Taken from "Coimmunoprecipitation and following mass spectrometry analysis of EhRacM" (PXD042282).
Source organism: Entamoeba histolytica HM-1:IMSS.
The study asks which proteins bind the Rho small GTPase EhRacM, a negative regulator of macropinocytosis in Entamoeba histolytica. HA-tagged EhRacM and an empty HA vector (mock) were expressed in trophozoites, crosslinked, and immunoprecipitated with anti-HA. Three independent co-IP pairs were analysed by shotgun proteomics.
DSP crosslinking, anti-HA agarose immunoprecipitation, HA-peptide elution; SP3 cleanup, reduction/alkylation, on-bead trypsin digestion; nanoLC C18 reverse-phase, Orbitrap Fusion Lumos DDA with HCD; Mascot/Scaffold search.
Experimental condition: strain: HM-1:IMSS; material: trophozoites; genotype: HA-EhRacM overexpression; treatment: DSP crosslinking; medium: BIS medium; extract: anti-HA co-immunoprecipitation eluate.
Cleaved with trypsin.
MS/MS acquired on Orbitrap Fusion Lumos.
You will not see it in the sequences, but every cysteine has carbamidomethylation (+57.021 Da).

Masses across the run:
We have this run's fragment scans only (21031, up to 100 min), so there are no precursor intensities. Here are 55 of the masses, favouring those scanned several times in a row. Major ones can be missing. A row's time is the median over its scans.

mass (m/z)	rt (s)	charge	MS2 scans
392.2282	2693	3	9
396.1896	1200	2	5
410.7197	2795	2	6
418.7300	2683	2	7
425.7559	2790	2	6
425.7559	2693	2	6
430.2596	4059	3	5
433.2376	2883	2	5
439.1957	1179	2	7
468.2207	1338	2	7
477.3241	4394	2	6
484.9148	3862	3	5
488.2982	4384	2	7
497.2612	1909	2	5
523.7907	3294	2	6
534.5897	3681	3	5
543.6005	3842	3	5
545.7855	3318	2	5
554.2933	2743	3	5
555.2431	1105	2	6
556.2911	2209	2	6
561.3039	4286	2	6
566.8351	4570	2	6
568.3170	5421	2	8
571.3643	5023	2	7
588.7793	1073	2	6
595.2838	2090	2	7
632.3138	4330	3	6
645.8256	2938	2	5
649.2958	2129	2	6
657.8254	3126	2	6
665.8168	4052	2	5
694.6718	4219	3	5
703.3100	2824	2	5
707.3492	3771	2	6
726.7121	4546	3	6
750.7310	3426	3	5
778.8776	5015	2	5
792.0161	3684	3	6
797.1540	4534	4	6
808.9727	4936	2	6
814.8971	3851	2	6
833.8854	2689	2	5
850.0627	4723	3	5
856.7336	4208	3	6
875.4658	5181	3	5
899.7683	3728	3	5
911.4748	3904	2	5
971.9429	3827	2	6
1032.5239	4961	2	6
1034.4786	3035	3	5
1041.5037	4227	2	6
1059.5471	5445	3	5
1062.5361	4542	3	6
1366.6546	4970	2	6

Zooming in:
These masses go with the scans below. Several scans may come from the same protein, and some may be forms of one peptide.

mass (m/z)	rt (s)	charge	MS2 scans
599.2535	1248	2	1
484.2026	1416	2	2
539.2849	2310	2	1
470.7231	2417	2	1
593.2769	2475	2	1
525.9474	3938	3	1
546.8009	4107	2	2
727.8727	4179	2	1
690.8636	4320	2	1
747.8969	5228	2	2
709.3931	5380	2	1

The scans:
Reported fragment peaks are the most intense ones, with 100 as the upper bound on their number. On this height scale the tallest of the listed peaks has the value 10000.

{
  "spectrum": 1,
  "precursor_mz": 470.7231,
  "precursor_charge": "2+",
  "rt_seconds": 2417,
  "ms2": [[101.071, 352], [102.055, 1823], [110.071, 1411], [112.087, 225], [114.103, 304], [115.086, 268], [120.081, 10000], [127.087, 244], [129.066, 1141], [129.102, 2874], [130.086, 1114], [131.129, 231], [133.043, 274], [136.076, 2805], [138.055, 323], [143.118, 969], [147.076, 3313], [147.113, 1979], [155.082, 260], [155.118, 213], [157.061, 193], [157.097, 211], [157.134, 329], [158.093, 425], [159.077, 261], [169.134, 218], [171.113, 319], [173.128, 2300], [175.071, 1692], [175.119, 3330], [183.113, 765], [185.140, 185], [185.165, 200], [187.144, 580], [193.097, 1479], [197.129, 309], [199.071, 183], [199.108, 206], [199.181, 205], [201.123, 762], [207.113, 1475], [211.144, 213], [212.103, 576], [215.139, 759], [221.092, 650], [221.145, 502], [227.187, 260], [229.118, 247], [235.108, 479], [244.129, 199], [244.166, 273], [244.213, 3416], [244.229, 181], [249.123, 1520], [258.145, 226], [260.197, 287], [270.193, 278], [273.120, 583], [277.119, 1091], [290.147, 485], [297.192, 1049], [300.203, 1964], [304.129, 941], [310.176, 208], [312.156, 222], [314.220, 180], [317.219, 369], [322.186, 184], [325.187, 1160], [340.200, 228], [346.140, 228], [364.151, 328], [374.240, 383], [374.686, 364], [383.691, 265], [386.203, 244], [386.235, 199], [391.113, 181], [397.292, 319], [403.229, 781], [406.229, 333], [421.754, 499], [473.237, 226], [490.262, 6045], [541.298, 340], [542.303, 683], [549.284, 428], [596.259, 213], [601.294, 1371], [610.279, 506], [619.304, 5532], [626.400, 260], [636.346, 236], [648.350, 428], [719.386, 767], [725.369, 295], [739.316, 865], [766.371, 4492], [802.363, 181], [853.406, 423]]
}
Proposed sequence: SSFESLDR, probability 0.99
Peak assignments: y1 +R (175.119); y2 +D (290.147); y3 +L (403.229); y4 +S (490.262); y5 +E (619.304); y6 +F (766.371); y6²⁺ (383.691); y7 +S (853.406); b2 +SS (175.071); y1-NH3 (158.093); y2-NH3 (273.120); y3-NH3 (386.203); y4-NH3 (473.237); y5-H2O (601.294); y6-H2O²⁺ (374.686); b2-H2O (157.061); b3-H2O (304.129); a2 (147.076); internal-SL-CO (173.128); internal-SL-H2O (183.113); internal-SL (201.123); internal-SF-CO (207.113); internal-LD (229.118); internal-SF (235.108); internal-FE-CO (249.123); internal-FE (277.119); internal-SFE-H2O (346.140); internal-SFE (364.151); E immonium (102.055); R-NH3 immonium (112.087); F immonium (120.081)

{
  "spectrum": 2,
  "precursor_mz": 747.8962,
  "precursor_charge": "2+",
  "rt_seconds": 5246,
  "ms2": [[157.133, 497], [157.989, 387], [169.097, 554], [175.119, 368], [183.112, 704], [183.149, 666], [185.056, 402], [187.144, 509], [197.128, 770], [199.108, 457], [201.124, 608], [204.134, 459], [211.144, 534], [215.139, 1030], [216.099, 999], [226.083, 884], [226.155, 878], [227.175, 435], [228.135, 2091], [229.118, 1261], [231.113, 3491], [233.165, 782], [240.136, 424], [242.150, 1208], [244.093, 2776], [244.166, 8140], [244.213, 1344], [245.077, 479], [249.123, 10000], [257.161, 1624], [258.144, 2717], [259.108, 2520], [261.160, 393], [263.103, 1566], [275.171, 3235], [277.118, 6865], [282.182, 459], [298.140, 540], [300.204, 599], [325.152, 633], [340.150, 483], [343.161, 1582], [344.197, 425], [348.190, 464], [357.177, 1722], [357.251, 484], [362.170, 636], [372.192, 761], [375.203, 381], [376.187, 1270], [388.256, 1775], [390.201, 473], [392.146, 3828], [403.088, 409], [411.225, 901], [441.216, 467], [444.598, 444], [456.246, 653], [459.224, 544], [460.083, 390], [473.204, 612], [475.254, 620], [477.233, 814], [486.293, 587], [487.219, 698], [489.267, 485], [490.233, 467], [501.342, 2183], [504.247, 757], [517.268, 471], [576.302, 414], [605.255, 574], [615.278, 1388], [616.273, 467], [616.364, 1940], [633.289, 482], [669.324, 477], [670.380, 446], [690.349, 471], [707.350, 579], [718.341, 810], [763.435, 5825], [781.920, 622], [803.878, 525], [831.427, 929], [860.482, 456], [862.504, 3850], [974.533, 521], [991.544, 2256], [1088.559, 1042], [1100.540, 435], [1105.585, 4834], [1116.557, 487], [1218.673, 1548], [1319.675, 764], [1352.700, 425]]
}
Proposed sequence: EFINEVFDLIQK, probability 0.99
Peak assignments: y2 +QK (275.171); y3 +I (388.256); y4 +L (501.342); y5 +D (616.364); y6 +F (763.435); y7 +V (862.504); y8 +E (991.544); y9 +N (1105.585); y10 +I (1218.673); b2 +EF (277.118); b3 +I (390.201); b4 +N (504.247); b5 +E (633.289); y2-H2O (257.161); y2-NH3 (258.144); y9-NH3 (1088.559); b2-H2O (259.108); b3-H2O (372.192); b4-NH3 (487.219); b5-H2O (615.278); a2 (249.123); internal-EV-CO (201.124); internal-NE-CO (216.099); internal-NE-H2O (226.083); internal-LI (227.175); internal-IN (228.135); internal-EV (229.118); internal-FI-CO (233.165); internal-IQ (242.150); internal-NE (244.093); internal-FI (261.160); internal-FD (263.103); internal-NEV-H2O (325.152); internal-NEV (343.161); internal-INE (357.177); internal-VFD (362.170); internal-FIN (375.203); internal-EVF (376.187); internal-INEV (456.246); internal-VFDL (475.254); internal-FDLI (489.267); internal-NEVF (490.233)

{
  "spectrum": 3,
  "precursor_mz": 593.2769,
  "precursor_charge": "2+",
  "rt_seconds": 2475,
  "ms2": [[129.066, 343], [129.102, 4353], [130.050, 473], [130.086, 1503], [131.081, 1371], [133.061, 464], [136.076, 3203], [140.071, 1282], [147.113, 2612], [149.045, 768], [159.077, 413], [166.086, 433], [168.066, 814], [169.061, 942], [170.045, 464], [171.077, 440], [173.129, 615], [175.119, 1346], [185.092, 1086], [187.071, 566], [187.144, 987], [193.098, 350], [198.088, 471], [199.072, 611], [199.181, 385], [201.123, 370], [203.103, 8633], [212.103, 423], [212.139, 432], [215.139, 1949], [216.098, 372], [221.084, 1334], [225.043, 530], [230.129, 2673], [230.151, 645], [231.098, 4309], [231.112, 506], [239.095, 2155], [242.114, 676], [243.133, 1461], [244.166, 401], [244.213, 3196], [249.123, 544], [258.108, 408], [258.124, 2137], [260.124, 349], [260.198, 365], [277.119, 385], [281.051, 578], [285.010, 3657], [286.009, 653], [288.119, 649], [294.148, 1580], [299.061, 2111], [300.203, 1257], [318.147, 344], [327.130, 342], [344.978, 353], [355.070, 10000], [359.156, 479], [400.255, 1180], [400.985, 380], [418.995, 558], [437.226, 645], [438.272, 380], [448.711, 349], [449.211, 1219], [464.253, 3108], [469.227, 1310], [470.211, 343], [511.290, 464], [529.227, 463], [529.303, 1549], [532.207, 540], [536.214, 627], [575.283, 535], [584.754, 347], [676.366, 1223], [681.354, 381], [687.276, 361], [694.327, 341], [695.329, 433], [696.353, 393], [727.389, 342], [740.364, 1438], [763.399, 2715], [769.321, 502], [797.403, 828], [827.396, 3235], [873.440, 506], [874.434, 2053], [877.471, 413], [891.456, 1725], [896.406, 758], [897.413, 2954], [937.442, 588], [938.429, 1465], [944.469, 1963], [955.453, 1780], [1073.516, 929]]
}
Proposed sequence: TEQSFEGLM[Oxidation]K, probability 0.99
Peak assignments: y1 +K (147.113); y2 +M[Oxidation] (294.148); y4 +GL (464.253); y6 +FE (740.364); y7 +S (827.396); y8 +Q (955.453); b2 +TE (231.098); b3 +Q (359.156); y1-H2O (129.102); y1-NH3 (130.086); y2-CH4SO (230.151); y2-NH3 (277.119); y4-CH4SO (400.255); y5-H2O (575.283); y6-CH4SO (676.366); y7-CH4SO (763.399); y8-CH4SO (891.456); y8-H2O (937.442); y8-NH3 (938.429); y8-H2O²⁺ (469.227); a2 (203.103); internal-GLM[Oxidation] (318.147)

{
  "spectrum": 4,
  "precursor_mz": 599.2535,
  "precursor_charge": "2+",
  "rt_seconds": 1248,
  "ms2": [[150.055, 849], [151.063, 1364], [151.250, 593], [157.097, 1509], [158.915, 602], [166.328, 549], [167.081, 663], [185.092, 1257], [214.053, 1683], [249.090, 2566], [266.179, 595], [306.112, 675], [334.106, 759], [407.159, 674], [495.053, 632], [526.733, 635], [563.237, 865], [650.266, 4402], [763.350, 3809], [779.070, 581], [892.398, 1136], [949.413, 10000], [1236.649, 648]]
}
Proposed sequence: TM[Oxidation]GELSNNCR, probability 0.99
Peak assignments: y4 (563.237); y5 +S (650.266); y6 +L (763.350); y7 +E (892.398); y8 +G (949.413); b2 +TM[Oxidation] (249.090); b3 +G (306.112); b2-CH4SO (185.092); internal-M[Oxidation]GE (334.106)

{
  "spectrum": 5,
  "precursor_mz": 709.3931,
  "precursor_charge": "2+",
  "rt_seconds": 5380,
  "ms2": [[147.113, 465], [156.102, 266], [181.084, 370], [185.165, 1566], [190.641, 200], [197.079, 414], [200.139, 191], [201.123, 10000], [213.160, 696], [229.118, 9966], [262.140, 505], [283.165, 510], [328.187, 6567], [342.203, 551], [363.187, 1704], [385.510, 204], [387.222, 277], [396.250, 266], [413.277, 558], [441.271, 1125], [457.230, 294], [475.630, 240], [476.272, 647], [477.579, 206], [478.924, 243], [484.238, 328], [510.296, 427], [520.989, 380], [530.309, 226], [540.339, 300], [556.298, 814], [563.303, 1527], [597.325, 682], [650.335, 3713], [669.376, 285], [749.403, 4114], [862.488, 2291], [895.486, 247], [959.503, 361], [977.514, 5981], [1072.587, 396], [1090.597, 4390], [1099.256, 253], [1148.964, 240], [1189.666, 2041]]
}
Proposed sequence: DIVLDIVSSITDK, probability 0.99
Peak assignments: y1 +K (147.113); y2 +D (262.140); y3 +T (363.187); y4 +I (476.272); y5 +S (563.303); y6 +S (650.335); y7 +V (749.403); y8 +I (862.488); y9 +D (977.514); y10 +L (1090.597); y11 +V (1189.666); b2 +DI (229.118); b3 +V (328.187); b4 +L (441.271); b5 +D (556.298); b6 +I (669.376); y9-H2O (959.503); y10-H2O (1072.587); a2 (201.123); a4 (413.277); internal-IV-CO (185.165); internal-IV (213.160); internal-LDI (342.203); internal-IVSS (387.222)

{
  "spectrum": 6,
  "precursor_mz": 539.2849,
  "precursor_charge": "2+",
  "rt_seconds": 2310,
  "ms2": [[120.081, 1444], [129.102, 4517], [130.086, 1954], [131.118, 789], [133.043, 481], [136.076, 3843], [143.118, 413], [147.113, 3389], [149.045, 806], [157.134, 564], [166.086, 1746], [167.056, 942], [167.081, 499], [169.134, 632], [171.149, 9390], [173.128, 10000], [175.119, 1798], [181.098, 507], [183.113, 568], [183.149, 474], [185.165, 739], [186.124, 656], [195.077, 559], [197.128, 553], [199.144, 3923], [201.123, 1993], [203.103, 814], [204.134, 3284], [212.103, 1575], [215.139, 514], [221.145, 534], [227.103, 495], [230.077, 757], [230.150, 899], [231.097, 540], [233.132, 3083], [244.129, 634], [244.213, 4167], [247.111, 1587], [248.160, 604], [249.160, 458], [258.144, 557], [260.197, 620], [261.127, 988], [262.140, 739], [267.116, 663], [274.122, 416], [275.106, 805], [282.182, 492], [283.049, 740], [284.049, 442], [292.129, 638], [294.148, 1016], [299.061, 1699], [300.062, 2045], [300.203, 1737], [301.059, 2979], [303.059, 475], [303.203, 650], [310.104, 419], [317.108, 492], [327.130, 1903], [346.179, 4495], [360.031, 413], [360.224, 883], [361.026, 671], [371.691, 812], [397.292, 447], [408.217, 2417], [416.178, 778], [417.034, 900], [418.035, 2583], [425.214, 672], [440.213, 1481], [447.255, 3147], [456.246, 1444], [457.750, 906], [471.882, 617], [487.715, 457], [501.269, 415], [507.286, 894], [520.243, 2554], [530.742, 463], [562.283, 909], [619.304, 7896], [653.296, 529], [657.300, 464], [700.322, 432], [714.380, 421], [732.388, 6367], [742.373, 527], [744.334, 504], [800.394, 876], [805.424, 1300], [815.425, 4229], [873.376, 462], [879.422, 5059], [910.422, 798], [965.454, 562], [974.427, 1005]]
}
Proposed sequence: VVM[Oxidation]IGDSGVGK, probability 0.99
Peak assignments: y1 +K (147.113); y2 +G (204.134); y3 +V (303.203); y4 +G (360.224); y5 +S (447.255); y6 +D (562.283); y7 +G (619.304); y8 +I (732.388); y9 +M[Oxidation] (879.422); y9²⁺ (440.213); b2 +VV (199.144); b3 +M[Oxidation] (346.179); y1-H2O (129.102); y1-NH3 (130.086); y2-H2O (186.124); y8-H2O (714.380); y9-CH4SO (815.425); y9-CH4SO²⁺ (408.217); b3-CH4SO (282.182); a2 (171.149); prec-CH4SO²⁺ (507.286); internal-SGV (244.129); internal-GDSG (317.108)
Further peaks fit a co-eluting peptide: SLPNDLTESHPEM[Oxidation]K (3+, m/z 538.59): b2 (201.123); y2 (294.148); y4 (520.243); y5 (657.300); y6 (744.334); y7 (873.376); y8 (974.427)

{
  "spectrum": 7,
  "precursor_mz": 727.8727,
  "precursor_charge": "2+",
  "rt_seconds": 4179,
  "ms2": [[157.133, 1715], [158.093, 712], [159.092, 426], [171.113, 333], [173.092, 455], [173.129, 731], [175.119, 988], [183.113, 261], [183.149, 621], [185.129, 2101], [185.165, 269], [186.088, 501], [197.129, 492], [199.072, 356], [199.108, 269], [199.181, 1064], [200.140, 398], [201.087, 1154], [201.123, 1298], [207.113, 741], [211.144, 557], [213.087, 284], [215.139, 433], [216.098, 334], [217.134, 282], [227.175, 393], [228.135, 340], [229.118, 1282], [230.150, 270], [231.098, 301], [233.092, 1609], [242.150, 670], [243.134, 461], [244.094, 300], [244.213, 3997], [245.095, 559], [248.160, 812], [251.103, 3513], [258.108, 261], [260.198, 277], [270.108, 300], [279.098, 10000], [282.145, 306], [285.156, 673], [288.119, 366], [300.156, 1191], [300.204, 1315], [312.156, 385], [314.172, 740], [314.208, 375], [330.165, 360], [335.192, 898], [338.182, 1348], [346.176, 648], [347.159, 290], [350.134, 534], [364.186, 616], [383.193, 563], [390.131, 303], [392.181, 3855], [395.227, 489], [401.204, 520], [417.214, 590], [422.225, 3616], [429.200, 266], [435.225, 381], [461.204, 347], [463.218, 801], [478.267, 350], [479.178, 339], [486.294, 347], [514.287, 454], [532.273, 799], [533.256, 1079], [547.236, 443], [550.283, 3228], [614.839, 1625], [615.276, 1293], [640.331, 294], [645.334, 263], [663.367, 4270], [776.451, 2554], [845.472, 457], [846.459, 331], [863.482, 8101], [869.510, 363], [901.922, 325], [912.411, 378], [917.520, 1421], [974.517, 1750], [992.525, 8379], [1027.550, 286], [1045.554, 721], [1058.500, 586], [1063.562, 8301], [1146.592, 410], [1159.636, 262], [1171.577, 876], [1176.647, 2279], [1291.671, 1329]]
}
Proposed sequence: YDLAESLLQSSTK, probability 0.99
Peak assignments: y2 +TK (248.160); y3 +S (335.192); y4 +S (422.225); y5 +Q (550.283); y6 +L (663.367); y7 +L (776.451); y8 +S (863.482); y9 +E (992.525); y10 +A (1063.562); y11 +L (1176.647); y12 +D (1291.671); b2 +YD (279.098); b3 +L (392.181); b4 +A (463.218); y2-H2O (230.150); y5-H2O (532.273); y5-NH3 (533.256); y8-H2O (845.472); y8-NH3 (846.459); y9-H2O (974.517); y10-H2O (1045.554); a2 (251.103); a3 (364.186); a4 (435.225); internal-LA-CO (157.133); internal-AE-CO (173.092); internal-SL-CO (173.129); internal-SL-H2O (183.113); internal-LA (185.129); internal-LL-CO (199.181); internal-AE (201.087); internal-SL (201.123); internal-QS (216.098); internal-LL (227.175); internal-DL (229.118); internal-LQ (242.150); internal-AES-H2O (270.108); internal-AES (288.119); internal-DLA (300.156); internal-ESL-H2O (312.156); internal-LAE (314.172); internal-SLL (314.208); internal-ESL (330.165); internal-LAES (401.204); internal-DLAE (429.200)

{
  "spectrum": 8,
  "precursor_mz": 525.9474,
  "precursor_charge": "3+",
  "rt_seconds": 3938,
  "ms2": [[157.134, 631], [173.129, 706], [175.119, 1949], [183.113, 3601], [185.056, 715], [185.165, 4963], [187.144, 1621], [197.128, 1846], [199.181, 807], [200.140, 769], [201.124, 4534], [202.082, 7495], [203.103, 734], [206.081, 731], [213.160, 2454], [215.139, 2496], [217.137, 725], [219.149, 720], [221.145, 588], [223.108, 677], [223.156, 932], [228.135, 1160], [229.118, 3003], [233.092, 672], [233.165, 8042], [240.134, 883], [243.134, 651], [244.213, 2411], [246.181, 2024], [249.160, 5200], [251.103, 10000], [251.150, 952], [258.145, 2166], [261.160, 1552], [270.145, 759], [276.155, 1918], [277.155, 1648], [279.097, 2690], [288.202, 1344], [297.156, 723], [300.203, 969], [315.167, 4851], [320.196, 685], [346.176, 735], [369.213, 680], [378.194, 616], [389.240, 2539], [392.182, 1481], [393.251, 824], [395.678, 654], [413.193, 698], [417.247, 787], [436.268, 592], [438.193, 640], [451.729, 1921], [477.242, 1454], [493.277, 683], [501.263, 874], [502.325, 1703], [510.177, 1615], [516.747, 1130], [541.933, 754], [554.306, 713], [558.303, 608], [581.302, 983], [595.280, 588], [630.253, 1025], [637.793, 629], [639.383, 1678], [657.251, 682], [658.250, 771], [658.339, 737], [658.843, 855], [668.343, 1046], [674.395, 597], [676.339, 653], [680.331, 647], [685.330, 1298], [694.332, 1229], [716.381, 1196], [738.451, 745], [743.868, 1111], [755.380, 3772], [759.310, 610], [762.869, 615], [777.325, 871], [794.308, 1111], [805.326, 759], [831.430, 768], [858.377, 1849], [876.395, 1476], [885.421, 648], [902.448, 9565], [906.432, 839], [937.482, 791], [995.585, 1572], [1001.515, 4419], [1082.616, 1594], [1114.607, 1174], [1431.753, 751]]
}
Proposed sequence: FLSNLVFSNHEIR, probability 0.99
Peak assignments: y1 +R (175.119); y2 +I (288.202); y3 +E (417.247); y4 +H (554.306); y5 +N (668.343); y6 +S (755.380); y6²⁺ (378.194); y7 +F (902.448); y7²⁺ (451.729); y8 +V (1001.515); y8²⁺ (501.263); y9 +L (1114.607); y11²⁺ +SN (658.339); b2 +FL (261.160); b6 (674.395); y7-NH3 (885.421); a2 (233.165); a3 (320.196); internal-LSN-H2O (297.156); internal-LSN (315.167); y11²⁺ 13C (658.843)

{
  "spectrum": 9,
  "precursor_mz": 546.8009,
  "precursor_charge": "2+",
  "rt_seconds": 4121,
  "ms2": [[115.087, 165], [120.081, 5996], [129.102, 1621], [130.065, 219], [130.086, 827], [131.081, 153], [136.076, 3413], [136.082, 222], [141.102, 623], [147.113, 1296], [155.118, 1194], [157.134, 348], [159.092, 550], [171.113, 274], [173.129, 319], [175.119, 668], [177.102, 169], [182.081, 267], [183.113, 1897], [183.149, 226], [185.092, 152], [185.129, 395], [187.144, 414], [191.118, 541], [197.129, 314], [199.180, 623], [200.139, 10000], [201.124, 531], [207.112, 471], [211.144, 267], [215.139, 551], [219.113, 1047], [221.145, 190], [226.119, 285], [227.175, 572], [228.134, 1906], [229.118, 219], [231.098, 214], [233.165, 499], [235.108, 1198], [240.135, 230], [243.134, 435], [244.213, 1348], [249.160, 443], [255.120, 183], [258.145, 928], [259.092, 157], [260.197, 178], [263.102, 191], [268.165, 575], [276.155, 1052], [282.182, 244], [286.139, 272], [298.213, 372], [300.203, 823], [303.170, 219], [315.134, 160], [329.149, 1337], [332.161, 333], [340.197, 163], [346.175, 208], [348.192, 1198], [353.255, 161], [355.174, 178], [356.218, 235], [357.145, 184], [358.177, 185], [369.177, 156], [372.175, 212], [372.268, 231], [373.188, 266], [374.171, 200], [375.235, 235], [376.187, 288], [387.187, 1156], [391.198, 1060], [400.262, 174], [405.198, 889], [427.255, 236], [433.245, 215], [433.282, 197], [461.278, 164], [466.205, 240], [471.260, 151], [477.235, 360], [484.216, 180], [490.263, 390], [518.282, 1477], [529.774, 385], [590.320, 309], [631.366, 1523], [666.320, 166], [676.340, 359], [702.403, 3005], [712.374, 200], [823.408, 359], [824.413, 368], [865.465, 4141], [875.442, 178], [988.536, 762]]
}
Proposed sequence: NLYALLEEK, probability 0.99
Peak assignments: y1 +K (147.113); y2 +E (276.155); y3 +E (405.198); y4 +L (518.282); y5 +L (631.366); y6 +A (702.403); y7 +Y (865.465); b2 +NL (228.134); b3 +Y (391.198); y1-H2O (129.102); y1-NH3 (130.086); y2-H2O (258.145); y3-H2O (387.187); b3-H2O (373.188); b3-NH3 (374.171); a2 (200.139); internal-AL-CO (157.134); internal-AL (185.129); internal-LL-CO (199.180); internal-YA-CO (207.112); internal-LE-CO (215.139); internal-LL (227.175); internal-EE-CO (231.098); internal-YA (235.108); internal-LE (243.134); internal-EE (259.092); internal-ALL (298.213); internal-LYA (348.192); internal-LLE (356.218); internal-LEE (372.175); internal-ALLE (427.255); internal-LYAL (461.278); Y immonium (136.076)

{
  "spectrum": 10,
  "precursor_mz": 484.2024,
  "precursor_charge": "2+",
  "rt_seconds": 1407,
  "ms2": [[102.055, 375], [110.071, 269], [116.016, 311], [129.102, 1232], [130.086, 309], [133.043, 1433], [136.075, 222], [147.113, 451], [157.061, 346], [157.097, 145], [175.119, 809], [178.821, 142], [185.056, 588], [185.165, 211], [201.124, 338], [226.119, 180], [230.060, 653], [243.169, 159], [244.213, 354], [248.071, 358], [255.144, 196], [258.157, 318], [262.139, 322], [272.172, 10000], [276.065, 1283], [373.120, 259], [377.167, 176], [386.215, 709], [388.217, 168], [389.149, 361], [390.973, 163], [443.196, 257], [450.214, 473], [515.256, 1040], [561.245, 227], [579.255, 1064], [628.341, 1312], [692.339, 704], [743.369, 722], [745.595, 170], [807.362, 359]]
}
Proposed sequence: CDLEQM[Oxidation]R, probability 0.99
Peak assignments: y1 +R (175.119); y3 +QM[Oxidation] (450.214); y4 +E (579.255); y5 +L (692.339); y6 +D (807.362); b2 +CD (276.065); b3 +L (389.149); y2-CH4SO (258.157); y3-CH4SO (386.215); y4-CH4SO (515.256); y4-H2O (561.245); y5-CH4SO (628.341); y6-CH4SO (743.369); a1 (133.043); a2 (248.071); E immonium (102.055)

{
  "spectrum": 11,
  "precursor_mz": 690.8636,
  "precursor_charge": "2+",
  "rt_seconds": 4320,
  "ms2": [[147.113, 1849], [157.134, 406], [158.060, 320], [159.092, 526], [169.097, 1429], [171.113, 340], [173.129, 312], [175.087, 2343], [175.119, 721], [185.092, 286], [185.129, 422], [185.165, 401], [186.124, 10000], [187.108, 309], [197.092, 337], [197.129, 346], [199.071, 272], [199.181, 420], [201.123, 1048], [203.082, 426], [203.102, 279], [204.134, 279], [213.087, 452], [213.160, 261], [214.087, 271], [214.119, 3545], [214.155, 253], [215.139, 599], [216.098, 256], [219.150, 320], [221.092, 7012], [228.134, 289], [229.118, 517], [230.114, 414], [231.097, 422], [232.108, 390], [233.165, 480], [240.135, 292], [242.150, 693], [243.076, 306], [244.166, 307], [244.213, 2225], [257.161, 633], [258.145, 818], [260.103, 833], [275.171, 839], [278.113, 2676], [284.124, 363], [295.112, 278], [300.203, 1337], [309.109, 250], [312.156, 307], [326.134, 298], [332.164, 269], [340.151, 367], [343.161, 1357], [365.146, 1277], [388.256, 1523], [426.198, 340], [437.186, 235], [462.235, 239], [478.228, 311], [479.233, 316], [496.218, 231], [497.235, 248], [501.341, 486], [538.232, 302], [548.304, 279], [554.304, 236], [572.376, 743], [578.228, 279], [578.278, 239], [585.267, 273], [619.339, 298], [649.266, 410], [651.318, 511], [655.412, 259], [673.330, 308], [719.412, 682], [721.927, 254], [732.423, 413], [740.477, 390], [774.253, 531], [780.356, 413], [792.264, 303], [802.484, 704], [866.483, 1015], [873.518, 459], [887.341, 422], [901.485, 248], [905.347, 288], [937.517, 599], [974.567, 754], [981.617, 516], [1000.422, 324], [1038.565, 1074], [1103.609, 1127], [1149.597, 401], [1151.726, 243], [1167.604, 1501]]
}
Proposed sequence: NVETAFM[Oxidation]AIIQK, probability 0.99
Peak assignments: y1 +K (147.113); y2 +Q (275.171); y3 +I (388.256); y4 +I (501.341); y5 +A (572.376); y6 +M[Oxidation] (719.412); y7 +F (866.483); y8 +A (937.517); y9 +T (1038.565); y10 +E (1167.604); b2 +NV (214.119); b3 +E (343.161); y2-H2O (257.161); y2-NH3 (258.145); y6-CH4SO (655.412); y7-CH4SO (802.484); y8-CH4SO (873.518); y9-CH4SO (974.567); y10-CH4SO (1103.609); y10-H2O (1149.597); b2-NH3 (197.092); b3-NH3 (326.134); b4-H2O (426.198); b5-H2O (497.235); a2 (186.124); internal-M[Oxidation]AI (332.164); internal-AFM[Oxidation]A (437.186); internal-FM[Oxidation]AI (479.233)

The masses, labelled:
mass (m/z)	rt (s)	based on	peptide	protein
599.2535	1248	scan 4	TM[Oxidation]GELSNNCR	Uncharacterized protein (C4LSK9)
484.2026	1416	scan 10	CDLEQM[Oxidation]R	Rab family GTPase (A0A8U0WNX4)
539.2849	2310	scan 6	VVM[Oxidation]IGDSGVGK	Rab family GTPase (A0A8U0WNX4)
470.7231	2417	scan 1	SSFESLDR	Rab family GTPase (A0A8U0WNX4)
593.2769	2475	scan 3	TEQSFEGLM[Oxidation]K	Uncharacterized protein (C4LSK9)
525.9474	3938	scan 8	FLSNLVFSNHEIR	Uncharacterized protein (C4LSK9)
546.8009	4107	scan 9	NLYALLEEK	Uncharacterized protein (C4LSK9)
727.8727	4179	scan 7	YDLAESLLQSSTK	Uncharacterized protein (C4LSK9)
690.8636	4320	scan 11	NVETAFM[Oxidation]AIIQK	Rab family GTPase (A0A8U0WNX4)
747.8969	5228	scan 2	EFINEVFDLIQK	Uncharacterized protein (C4LSK9)
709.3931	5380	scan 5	DIVLDIVSSITDK	Uncharacterized protein (C4LSK9)

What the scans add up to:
- Scans 1, 6, 10 and 11: 4 peptides of Rab family GTPase (EHI_056100, A0A8U0WNX4). These scans cover residues 12-22, 95-102, 124-130 and 158-169 of its 213 residues.
- Scans 2, 3, 4, 5, 7, 8 and 9: 7 peptides of Uncharacterized protein (EHI_151680, C4LSK9). These scans cover residues 9-17, 65-74, 192-204, 311-322, 382-394, 427-439 and 633-642 of its 687 residues.